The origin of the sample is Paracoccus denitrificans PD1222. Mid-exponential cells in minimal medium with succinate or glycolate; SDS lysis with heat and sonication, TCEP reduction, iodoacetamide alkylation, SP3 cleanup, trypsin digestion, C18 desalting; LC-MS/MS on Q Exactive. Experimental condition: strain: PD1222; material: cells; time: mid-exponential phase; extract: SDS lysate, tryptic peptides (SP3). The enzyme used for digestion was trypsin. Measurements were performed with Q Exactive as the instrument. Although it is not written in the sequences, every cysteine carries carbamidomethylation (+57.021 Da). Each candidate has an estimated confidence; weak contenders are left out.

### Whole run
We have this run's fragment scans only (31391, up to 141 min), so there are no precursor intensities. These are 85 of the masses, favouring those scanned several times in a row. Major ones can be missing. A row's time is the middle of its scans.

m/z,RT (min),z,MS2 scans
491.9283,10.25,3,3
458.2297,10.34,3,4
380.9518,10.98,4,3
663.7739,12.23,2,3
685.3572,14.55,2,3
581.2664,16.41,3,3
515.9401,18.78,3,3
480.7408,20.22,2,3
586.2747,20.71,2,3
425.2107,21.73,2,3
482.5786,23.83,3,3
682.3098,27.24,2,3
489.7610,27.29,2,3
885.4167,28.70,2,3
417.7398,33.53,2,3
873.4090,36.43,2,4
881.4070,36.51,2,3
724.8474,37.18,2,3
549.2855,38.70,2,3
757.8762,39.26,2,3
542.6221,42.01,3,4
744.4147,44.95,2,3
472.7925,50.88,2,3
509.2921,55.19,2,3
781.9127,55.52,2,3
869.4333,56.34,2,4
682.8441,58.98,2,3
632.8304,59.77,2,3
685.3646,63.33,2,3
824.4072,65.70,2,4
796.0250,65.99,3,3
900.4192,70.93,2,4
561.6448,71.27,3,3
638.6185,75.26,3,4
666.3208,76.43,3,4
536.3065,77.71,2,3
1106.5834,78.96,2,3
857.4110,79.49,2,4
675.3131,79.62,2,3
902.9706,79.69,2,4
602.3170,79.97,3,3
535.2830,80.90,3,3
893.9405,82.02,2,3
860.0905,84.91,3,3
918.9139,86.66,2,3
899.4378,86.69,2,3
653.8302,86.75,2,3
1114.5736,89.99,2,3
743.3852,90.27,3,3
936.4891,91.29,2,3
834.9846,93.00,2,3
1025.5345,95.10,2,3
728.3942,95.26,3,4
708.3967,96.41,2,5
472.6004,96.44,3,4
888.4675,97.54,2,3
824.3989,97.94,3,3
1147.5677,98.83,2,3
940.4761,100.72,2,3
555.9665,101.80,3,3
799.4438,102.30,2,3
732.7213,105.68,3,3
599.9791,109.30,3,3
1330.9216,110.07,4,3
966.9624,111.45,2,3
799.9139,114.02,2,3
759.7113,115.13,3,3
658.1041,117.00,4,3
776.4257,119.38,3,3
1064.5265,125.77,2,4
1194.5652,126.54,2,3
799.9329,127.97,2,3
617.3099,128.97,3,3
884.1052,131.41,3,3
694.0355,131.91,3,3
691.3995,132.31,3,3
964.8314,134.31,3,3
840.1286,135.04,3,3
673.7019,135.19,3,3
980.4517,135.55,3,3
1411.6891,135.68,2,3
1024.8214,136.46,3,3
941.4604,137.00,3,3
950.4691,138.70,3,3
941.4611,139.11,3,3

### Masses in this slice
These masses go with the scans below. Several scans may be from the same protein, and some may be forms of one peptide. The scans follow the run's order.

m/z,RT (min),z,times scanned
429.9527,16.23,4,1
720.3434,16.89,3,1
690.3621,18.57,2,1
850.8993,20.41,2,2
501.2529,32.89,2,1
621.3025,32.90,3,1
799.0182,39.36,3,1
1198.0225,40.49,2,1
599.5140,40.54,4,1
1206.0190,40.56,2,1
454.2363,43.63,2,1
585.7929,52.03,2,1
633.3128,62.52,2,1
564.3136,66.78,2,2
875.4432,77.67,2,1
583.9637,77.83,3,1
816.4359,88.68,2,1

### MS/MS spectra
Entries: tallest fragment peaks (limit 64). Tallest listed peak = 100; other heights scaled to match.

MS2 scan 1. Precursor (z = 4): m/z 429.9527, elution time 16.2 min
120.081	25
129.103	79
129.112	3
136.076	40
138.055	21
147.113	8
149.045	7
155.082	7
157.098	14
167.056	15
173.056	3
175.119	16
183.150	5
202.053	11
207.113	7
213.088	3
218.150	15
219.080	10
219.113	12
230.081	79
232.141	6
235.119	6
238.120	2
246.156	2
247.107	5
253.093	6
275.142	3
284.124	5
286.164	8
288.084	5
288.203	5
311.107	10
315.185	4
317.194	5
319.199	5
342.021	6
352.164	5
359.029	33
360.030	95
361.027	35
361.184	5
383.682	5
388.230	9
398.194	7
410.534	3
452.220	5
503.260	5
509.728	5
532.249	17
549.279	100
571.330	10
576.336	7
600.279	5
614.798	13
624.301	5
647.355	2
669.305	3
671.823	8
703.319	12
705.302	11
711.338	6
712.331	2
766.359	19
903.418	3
Peak assignments: 175.119 y1, 232.141 y2, 361.184 y3, 238.120 y5^2, 532.249 y6, 669.305 y7, 766.359 y8, 383.682 y8^2, 903.418 y9, 452.220 y9^2, 509.728 y10^2, 614.798 y12^2, 671.823 y13^2, 157.098 b2, 129.103 a2, 129.112 immonium R
Match: GVAM(ox)NPIDHPHGGGEGR
Confidence in the match: confident, 99%
Protein: Large ribosomal subunit protein uL2 (rplB, A1B030)

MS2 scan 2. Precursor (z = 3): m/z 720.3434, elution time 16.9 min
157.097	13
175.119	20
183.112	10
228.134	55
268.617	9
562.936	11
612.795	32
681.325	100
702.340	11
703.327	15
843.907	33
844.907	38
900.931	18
Peak assignments: 175.119 y1, 612.795 y13^2, 681.325 y14^2, 843.907 y17^2, 900.931 y18^2, 157.097 b2, 228.134 b3
Match: GVAMNPIDHPHGGGEGRTSGGR
Confidence in the match: probable, 90%
Protein: Large ribosomal subunit protein uL2 (rplB, A1B030)

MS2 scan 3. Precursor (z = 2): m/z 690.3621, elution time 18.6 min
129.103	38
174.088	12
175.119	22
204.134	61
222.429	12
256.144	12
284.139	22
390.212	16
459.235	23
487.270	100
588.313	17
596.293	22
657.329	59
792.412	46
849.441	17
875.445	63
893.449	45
Peak assignments: 204.134 y2, 390.212 y3, 487.270 y4, 588.313 y5, 459.235 b5, 596.293 b6, 792.412 b8, 893.449 b9, 129.103 y1-18, 875.445 b9-18, 256.144 internal PW-28, 284.139 internal PW
Match: TSGGRHPVTPWGK
Confidence in the match: confident, 99%
Protein: Large ribosomal subunit protein uL2 (rplB, A1B030)

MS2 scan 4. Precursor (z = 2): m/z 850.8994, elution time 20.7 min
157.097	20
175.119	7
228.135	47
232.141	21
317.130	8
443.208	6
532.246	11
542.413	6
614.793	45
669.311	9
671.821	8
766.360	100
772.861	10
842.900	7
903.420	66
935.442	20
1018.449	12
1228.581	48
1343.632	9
Against scan 1, the neutral mass is about 16.00 Da lighter. The peaks in common include scan 1's y1, y2, y6, y7, y8, y9, y12^2 and y13^2.
Peak assignments: 175.119 y1, 232.141 y2, 532.246 y6, 669.311 y7, 766.360 y8, 903.420 y9, 1018.449 y10, 1228.581 y12, 614.793 y12^2, 671.821 y13^2, 772.861 y15^2, 157.097 b2, 228.135 b3, 935.442 b9, 443.208 y9-18^2, 317.130 internal AMN
Match: GVAMNPIDHPHGGGEGR
Confidence in the match: confident, 99%
Protein: Large ribosomal subunit protein uL2 (rplB, A1B030)

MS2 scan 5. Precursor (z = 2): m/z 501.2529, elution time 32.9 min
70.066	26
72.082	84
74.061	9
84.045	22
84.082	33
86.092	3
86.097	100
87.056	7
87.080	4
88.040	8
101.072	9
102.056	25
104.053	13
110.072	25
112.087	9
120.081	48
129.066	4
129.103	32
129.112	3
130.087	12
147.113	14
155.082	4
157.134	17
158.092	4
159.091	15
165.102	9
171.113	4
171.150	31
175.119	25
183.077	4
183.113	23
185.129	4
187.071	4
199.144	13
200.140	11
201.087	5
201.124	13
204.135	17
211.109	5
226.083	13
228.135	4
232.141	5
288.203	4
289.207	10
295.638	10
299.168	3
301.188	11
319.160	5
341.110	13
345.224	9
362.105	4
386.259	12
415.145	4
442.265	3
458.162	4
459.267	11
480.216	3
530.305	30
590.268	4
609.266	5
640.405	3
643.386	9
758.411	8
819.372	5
Peak assignments: 175.119 y1, 232.141 y2, 345.224 y3, 459.267 y4, 530.305 y5, 643.386 y6, 758.411 y7, 158.092 y1-17, 226.083 b2-18, 341.110 b3-18, 102.056 a1, 299.168 internal LAN, 84.045 immonium E-18, 86.097 immonium L/I, 87.056 immonium N, 88.040 immonium D, 112.087 immonium R-17, 129.112 immonium R
Match: ENDLANLGR
Confidence in the match: confident, 99%
Protein: Type II secretion system protein (Pden_2389, A1B4N4)

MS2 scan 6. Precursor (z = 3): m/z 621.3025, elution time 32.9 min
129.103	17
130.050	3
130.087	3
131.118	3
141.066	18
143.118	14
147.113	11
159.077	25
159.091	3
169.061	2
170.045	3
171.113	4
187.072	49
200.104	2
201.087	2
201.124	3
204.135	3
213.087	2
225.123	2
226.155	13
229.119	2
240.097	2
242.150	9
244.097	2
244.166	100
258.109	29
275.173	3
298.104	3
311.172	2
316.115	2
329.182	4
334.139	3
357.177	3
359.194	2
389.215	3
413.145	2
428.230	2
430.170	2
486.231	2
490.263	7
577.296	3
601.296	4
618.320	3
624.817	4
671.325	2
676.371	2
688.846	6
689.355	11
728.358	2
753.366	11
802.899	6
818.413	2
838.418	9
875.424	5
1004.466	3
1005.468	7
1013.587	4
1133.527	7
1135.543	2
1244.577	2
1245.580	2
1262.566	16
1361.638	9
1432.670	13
Peak assignments: 147.113 y1, 244.166 y2, 359.194 y3, 577.296 y5, 676.371 y6, 624.817 y11^2, 688.846 y12^2, 753.366 y13^2, 802.899 y14^2, 838.418 y15^2, 187.072 b2, 258.109 b3, 357.177 b4, 1432.670 b13, 129.103 y1-18, 130.087 y1-17, 226.155 y2-18, 169.061 b2-18, 240.097 b3-18, 159.077 a2, 329.182 a4, 143.118 internal AV-28, 171.113 internal AV, 201.087 internal EA, 201.124 internal VE-28, 213.087 internal DP, 229.119 internal VE, 334.139 internal FAD
Match: GEAVEQGTREEVFADPK
Confidence in the match: confident, 99%
Protein: ABC transporter related protein (Pden_1667, A1B2M0)
Probably mixed in: LQWDQGEEGEAQTNAGK (3+, m/z 620.95): 204.135 y2, 242.150 b2, 275.173 y3, 389.215 y4, 428.230 b3, 490.263 y5, 618.320 y6, 689.355 y7, 875.424 y9, 1004.466 y10

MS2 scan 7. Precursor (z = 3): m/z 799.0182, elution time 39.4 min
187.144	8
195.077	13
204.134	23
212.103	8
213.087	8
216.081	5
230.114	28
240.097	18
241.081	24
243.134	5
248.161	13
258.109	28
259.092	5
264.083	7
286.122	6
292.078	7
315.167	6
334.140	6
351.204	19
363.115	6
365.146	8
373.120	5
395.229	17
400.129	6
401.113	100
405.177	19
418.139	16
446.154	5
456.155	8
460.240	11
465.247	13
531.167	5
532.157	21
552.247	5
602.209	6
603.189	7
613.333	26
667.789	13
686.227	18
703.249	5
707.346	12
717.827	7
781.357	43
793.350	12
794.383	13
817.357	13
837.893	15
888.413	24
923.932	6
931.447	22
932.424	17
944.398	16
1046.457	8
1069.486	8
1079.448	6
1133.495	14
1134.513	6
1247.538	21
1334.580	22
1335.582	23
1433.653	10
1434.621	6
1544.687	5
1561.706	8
Peak assignments: 204.134 y2, 351.204 y3, 465.247 y4, 707.346 y6, 794.383 y7, 931.447 y8, 1046.457 y9, 1133.495 y10, 1247.538 y11, 1334.580 y12, 667.789 y12^2, 1433.653 y13, 1561.706 y15, 781.357 y15^2, 837.893 y16^2, 888.413 y17^2, 923.932 y18^2, 1069.486 y20^2, 258.109 b2, 418.139 b3, 1544.687 y15-17, 240.097 b2-18, 241.081 b2-17, 400.129 b3-18, 401.113 b3-17, 531.167 b4-18, 532.157 b4-17, 602.209 b5-18, 603.189 b5-17, 703.249 b6-18, 944.398 b9-18, 230.114 a2, 793.350 parent-17^3, 264.083 internal CM-28, 292.078 internal CM, 315.167 internal GAVS, 363.115 internal CMA, 1335.582 y12+i
Match: QECMATIGAVSNSDHSNQNFGK
Confidence in the match: confident, 99%
Protein: Large ribosomal subunit protein uL2 (rplB, A1B030)

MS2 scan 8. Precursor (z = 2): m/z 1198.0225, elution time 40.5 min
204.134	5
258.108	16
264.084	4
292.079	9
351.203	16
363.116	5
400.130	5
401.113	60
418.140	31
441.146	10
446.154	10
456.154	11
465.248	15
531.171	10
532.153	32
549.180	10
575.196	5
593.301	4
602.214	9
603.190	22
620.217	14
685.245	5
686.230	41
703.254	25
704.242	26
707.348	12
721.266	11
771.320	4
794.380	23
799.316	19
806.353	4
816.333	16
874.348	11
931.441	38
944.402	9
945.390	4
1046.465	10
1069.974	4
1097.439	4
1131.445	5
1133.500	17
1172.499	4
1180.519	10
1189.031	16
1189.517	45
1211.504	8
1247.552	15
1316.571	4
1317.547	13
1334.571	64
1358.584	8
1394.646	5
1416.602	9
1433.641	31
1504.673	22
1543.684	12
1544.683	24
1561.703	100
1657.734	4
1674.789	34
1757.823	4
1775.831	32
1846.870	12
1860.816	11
Same neutral mass as scan 7, at another charge. Recurring here: that scan's y7, y8, y9, y10, y11, y12, y13 and y15.
Peak assignments: 204.134 y2, 351.203 y3, 465.248 y4, 593.301 y5, 707.348 y6, 794.380 y7, 931.441 y8, 1046.465 y9, 1133.500 y10, 1247.552 y11, 1334.571 y12, 1433.641 y13, 1504.673 y14, 1561.703 y15, 1674.789 y16, 1775.831 y17, 1846.870 y18, 258.108 b2, 418.140 b3, 549.180 b4, 620.217 b5, 721.266 b6, 1316.571 y12-18, 1317.547 y12-17, 1416.602 y13-17, 1543.684 y15-18, 1544.683 y15-17, 1757.823 y17-18, 400.130 b3-18, 401.113 b3-17, 531.171 b4-18, 532.153 b4-17, 602.214 b5-18, 603.190 b5-17, 703.254 b6-18, 704.242 b6-17, 816.333 b7-18, 874.348 b8-17, 944.402 b9-18, 945.390 b9-17, 1189.031 parent-18^2, 1189.517 parent-17^2, 264.084 internal CM-28, 292.079 internal CM, 363.116 internal CMA
Match: QECMATIGAVSNSDHSNQNFGK
Confidence in the match: confident, 99%
Protein: Large ribosomal subunit protein uL2 (rplB, A1B030)

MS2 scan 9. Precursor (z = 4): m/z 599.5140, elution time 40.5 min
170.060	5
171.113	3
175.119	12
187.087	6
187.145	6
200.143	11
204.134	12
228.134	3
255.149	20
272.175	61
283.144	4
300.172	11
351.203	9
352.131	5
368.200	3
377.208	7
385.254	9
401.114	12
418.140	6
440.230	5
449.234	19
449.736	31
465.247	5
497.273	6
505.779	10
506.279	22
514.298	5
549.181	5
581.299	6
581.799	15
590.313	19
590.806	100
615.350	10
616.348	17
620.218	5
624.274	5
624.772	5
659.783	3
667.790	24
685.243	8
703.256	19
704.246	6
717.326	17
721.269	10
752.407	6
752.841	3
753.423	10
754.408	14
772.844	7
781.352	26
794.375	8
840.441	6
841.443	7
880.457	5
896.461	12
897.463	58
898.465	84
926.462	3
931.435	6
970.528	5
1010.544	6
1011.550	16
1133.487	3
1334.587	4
The same neutral mass as scan 8, in a different charge state and at about the same time. The peaks in common include that scan's b6, y2, y3, y4, y7, y8, y10 and y12.
Peak assignments: 204.134 y2, 351.203 y3, 465.247 y4, 794.375 y7, 931.435 y8, 1133.487 y10, 624.274 y11^2, 1334.587 y12, 667.790 y12^2, 717.326 y13^2, 752.841 y14^2, 781.352 y15^2, 418.140 b3, 549.181 b4, 620.218 b5, 721.269 b6, 772.844 y15-17^2, 401.114 b3-17, 703.256 b6-18, 704.246 b6-17, 228.134 internal GAV, 624.772 y11^2+i
Match: QECMATIGAVSNSDHSNQNFGK
Confidence in the match: confident, 99%
Protein: Large ribosomal subunit protein uL2 (rplB, A1B030)
Probably mixed in: WLGSHTELPR (2+, m/z 598.32): 175.119 y1, 300.172 b2, 385.254 y3, 514.298 y4, 615.350 y5, 752.407 y6, 896.461 y8

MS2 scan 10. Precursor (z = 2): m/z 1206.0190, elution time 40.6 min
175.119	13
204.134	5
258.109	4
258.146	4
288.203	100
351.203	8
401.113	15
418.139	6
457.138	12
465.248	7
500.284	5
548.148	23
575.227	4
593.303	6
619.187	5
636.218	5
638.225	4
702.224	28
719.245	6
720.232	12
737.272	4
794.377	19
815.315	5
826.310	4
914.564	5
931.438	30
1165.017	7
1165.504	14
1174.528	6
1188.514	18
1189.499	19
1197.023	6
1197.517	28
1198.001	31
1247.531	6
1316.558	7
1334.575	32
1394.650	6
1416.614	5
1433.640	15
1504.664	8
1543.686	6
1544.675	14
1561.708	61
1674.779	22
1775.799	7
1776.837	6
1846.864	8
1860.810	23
Against scan 7, this peptide measures about 15.99 Da heavier. Shared peaks include that scan's y3, y4, y7, y8, y11, y12, y13 and y15.
Peak assignments: 204.134 y2, 351.203 y3, 465.248 y4, 593.303 y5, 794.377 y7, 931.438 y8, 1247.531 y11, 1334.575 y12, 1433.640 y13, 1504.664 y14, 1561.708 y15, 1674.779 y16, 1846.864 y18, 258.109 b2, 418.139 b3, 636.218 b5, 737.272 b6, 1316.558 y12-18, 1416.614 y13-17, 1543.686 y15-18, 1544.675 y15-17, 401.113 b3-17, 548.148 b4-17, 619.187 b5-17, 719.245 b6-18, 720.232 b6-17, 1197.023 parent-18^2, 1197.517 parent-17^2, 258.146 internal AVS
Match: QECM(ox)ATIGAVSNSDHSNQNFGK
Confidence in the match: confident, 99%
Protein: Large ribosomal subunit protein uL2 (rplB, A1B030)

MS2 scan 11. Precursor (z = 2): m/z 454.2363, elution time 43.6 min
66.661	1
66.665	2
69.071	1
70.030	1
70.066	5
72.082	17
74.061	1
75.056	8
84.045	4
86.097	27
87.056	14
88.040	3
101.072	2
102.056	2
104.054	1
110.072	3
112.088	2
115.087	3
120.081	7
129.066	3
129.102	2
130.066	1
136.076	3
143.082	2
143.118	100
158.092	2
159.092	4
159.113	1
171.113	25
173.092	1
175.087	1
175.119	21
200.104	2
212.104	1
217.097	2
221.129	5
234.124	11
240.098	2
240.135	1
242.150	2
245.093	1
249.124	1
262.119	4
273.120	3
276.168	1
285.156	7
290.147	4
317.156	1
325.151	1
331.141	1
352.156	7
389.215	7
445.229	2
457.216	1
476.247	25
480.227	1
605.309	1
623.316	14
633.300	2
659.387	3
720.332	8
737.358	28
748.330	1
Peak assignments: 175.119 y1, 290.147 y2, 389.215 y3, 476.247 y4, 623.316 y5, 737.358 y6, 171.113 b2, 285.156 b3, 158.092 y1-17, 273.120 y2-17, 605.309 y5-18, 720.332 y6-17, 143.118 a2, 445.229 parent-18^2, 234.124 internal NF-28, 262.119 internal NF, 72.082 immonium V, 86.097 immonium L/I, 87.056 immonium N, 88.040 immonium D, 112.088 immonium R-17, 120.081 immonium F
Match: GINFSVDR
Confidence in the match: confident, 99%
Protein: ABC transporter related protein (Pden_1667, A1B2M0)

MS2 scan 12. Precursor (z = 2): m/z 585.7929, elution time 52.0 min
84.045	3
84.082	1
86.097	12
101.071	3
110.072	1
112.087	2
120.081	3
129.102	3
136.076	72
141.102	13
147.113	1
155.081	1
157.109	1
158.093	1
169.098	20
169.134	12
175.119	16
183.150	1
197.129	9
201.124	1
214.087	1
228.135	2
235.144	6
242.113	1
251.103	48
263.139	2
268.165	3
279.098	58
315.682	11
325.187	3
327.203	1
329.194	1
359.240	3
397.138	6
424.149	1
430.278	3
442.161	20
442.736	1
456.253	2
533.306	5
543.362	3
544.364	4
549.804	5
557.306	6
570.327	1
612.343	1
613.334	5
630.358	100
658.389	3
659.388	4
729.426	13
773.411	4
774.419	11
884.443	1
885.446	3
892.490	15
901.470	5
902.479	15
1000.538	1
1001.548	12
Peak assignments: 175.119 y1, 533.306 y5, 630.358 y6, 315.682 y6^2, 729.426 y7, 892.490 y8, 279.098 b2, 442.161 b3, 157.109 y1-18, 158.093 y1-17, 612.343 y6-18, 613.334 y6-17, 424.149 b3-18, 251.103 a2, 155.081 internal PG, 169.134 internal VP-28, 197.129 internal VP, 201.124 internal SL, 235.144 internal YV-28, 242.113 internal PGS, 263.139 internal YV, 86.097 immonium L/I, 112.087 immonium R-17, 136.076 immonium Y
Match: DYYVPGSLTR
Confidence in the match: confident, 99%
Protein: ABC transporter related protein (Pden_1667, A1B2M0)

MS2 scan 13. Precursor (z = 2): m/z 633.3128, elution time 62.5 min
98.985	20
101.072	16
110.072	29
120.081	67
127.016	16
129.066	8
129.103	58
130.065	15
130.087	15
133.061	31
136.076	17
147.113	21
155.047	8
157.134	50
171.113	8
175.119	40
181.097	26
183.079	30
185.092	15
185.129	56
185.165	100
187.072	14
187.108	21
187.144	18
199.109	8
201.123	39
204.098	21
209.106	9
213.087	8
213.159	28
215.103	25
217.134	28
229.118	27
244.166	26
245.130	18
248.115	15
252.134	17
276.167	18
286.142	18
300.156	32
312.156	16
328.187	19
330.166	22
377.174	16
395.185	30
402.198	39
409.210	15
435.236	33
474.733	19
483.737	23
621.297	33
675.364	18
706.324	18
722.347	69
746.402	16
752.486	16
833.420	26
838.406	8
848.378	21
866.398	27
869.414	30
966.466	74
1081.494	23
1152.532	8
Peak assignments: 175.119 y1, 435.236 y3, 621.297 y5, 722.347 y6, 869.414 y7, 966.466 y8, 483.737 y8^2, 1081.494 y9, 1152.532 y10, 185.129 b2, 300.156 b3, 474.733 y8-18^2, 157.134 a2, 120.081 immonium F, 136.076 immonium Y
Match: LADPFTGEPYR
Confidence in the match: confident, 99%
Protein: Type II secretion system protein (Pden_2389, A1B4N4)

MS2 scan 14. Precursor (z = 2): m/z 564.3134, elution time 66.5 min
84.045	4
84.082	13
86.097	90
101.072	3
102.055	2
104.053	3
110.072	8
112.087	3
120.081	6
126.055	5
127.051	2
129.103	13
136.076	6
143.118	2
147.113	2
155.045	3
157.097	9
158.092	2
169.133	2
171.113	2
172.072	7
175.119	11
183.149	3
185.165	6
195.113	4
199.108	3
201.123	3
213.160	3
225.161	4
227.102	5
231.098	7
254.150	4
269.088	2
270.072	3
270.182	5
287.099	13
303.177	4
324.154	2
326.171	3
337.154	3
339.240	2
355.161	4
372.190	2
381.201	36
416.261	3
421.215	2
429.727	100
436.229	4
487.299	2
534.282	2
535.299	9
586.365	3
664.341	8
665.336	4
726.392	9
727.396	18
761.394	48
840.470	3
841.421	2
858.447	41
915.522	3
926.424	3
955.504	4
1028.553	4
Peak assignments: 175.119 y1, 436.229 y3, 535.299 y4, 664.341 y5, 761.394 y6, 381.201 y6^2, 858.447 y7, 429.727 y7^2, 1028.553 y9, 157.097 b2, 270.182 b3, 158.092 y1-17, 841.421 y7-17, 421.215 y7-17^2, 129.103 a2, 143.118 internal GL-28, 171.113 internal GL, 195.113 internal PP, 199.108 internal PE-28, 227.102 internal PE, 324.154 internal PPE, 326.171 internal PEV, 84.045 immonium E-18, 86.097 immonium L/I, 102.055 immonium E, 112.087 immonium R-17, 120.081 immonium F
Match: VGLPPEVFNR
Confidence in the match: confident, 99%
Protein: ABC transporter related protein (Pden_1667, A1B2M0)

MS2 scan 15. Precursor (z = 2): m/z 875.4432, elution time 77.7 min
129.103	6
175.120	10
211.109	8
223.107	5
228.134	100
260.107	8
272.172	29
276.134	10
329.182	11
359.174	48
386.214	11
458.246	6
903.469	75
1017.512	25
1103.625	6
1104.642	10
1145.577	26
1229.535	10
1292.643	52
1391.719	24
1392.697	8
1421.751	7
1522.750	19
Peak assignments: 175.120 y1, 272.172 y2, 386.214 y3, 903.469 y8, 1017.512 y9, 1145.577 y10, 1292.643 y11, 1391.719 y12, 1522.750 y13, 228.134 b2, 359.174 b3, 458.246 b4, 211.109 b2-17, 260.107 internal QM, 276.134 internal FQ
Match: VQMVFQNPYGSLNPR
Confidence in the match: confident, 99%
Protein: ABC transporter related protein (Pden_1667, A1B2M0)

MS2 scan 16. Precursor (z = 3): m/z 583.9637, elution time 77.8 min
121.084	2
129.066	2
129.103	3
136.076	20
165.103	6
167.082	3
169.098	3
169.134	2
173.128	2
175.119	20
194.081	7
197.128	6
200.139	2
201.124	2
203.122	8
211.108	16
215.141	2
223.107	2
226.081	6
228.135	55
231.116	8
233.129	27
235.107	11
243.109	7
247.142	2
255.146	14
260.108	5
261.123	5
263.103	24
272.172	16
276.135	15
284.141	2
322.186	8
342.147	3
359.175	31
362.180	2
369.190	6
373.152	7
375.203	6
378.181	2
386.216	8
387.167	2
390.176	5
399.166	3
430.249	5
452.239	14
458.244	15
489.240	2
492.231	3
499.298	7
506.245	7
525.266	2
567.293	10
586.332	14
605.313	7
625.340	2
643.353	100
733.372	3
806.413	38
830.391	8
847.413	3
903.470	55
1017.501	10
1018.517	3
The same neutral mass as scan 15, in a different charge state and at about the same time. The peaks in common include scan 15's b2, b3, b4, y1, y2, y3 and y8.
Peak assignments: 175.119 y1, 272.172 y2, 386.216 y3, 499.298 y4, 586.332 y5, 643.353 y6, 806.413 y7, 903.470 y8, 452.239 y8^2, 228.135 b2, 359.175 b3, 458.244 b4, 605.313 b5, 733.372 b6, 847.413 b7, 255.146 y2-17, 369.190 y3-17, 625.340 y6-18, 211.108 b2-17, 342.147 b3-17, 830.391 b7-17, 200.139 a2, 430.249 a4, 173.128 internal SL-28, 201.124 internal SL, 203.122 internal MV-28, 231.116 internal MV, 233.129 internal PY-28, 243.109 internal QN, 247.142 internal VF, 260.108 internal QM, 261.123 internal PY, 276.135 internal FQ, 375.203 internal VFQ, 390.176 internal FQN, 506.245 internal QMVF, 136.076 immonium Y
Match: VQMVFQNPYGSLNPR
Confidence in the match: confident, 99%
Protein: ABC transporter related protein (Pden_1667, A1B2M0)

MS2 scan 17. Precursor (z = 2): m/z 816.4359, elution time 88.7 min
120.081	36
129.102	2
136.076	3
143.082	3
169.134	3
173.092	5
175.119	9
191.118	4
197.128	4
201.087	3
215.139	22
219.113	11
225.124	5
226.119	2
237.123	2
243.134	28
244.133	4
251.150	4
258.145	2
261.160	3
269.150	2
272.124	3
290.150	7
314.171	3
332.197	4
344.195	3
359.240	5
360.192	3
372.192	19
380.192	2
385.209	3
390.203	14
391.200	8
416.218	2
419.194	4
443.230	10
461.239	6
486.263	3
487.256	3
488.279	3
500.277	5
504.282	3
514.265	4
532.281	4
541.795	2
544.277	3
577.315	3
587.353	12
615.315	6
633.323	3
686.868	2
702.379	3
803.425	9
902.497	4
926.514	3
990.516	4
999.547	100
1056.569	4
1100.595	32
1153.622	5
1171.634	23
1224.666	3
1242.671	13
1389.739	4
Peak assignments: 175.119 y1, 359.240 y3, 488.279 y4, 587.353 y5, 702.379 y6, 803.425 y7, 902.497 y8, 999.547 y9, 500.277 y9^2, 1100.595 y10, 1171.634 y11, 1242.671 y12, 1389.739 y13, 243.134 b2, 390.203 b3, 461.239 b4, 532.281 b5, 633.323 b6, 541.795 y10-18^2, 1153.622 y11-18, 577.315 y11-18^2, 1224.666 y12-18, 225.124 b2-18, 372.192 b3-18, 443.230 b4-18, 514.265 b5-18, 615.315 b6-18, 215.139 a2, 504.282 a5, 143.082 internal AA, 169.134 internal PV-28, 173.092 internal AT, 191.118 internal FA-28, 197.128 internal PV, 201.087 internal EA, 219.113 internal FA, 261.160 internal LF, 290.150 internal FAA, 314.171 internal EAI, 332.197 internal LFA, 391.200 internal FAAT, 120.081 immonium F
Match: ELFAATPVTDVEAIR
Confidence in the match: confident, 99%
Protein: ABC transporter related protein (Pden_1667, A1B2M0)

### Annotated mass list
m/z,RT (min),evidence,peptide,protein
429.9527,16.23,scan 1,GVAM(ox)NPIDHPHGGGEGR,rplB
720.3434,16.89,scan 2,GVAMNPIDHPHGGGEGRTSGGR,rplB
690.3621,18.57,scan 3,TSGGRHPVTPWGK,rplB
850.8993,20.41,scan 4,GVAMNPIDHPHGGGEGR,rplB
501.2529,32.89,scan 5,ENDLANLGR,Type II secretion system protein (A1B4N4)
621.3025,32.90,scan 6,GEAVEQGTREEVFADPK,ABC transporter related protein (A1B2M0)
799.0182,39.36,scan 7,QECMATIGAVSNSDHSNQNFGK,rplB
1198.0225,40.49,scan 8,QECMATIGAVSNSDHSNQNFGK,rplB
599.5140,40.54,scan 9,QECMATIGAVSNSDHSNQNFGK,rplB
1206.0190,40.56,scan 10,QECM(ox)ATIGAVSNSDHSNQNFGK,rplB
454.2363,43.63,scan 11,GINFSVDR,ABC transporter related protein (A1B2M0)
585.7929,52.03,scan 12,DYYVPGSLTR,ABC transporter related protein (A1B2M0)
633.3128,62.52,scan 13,LADPFTGEPYR,Type II secretion system protein (A1B4N4)
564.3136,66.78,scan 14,VGLPPEVFNR,ABC transporter related protein (A1B2M0)
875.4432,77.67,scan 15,VQMVFQNPYGSLNPR,ABC transporter related protein (A1B2M0)
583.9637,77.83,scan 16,VQMVFQNPYGSLNPR,ABC transporter related protein (A1B2M0)
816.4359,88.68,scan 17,ELFAATPVTDVEAIR,ABC transporter related protein (A1B2M0)

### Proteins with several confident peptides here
- Scans 1, 2, 3, 4, 7, 8, 9 and 10: 4 peptides of Large ribosomal subunit protein uL2 (rplB, A1B030). These scans cover residues 186-207 and 222-251 of its 279 residues.
- Scans 5 and 13: 2 peptides of Type II secretion system protein (Pden_2389, A1B4N4). These scans cover residues 41-49 and 78-88 of its 144 residues.
- Scans 6, 11, 12, 14, 15, 16 and 17: 6 peptides of ABC transporter related protein (Pden_1667, A1B2M0). These scans cover residues 16-25, 35-42, 96-110, 143-152, 233-249 and 255-269 of its 283 residues.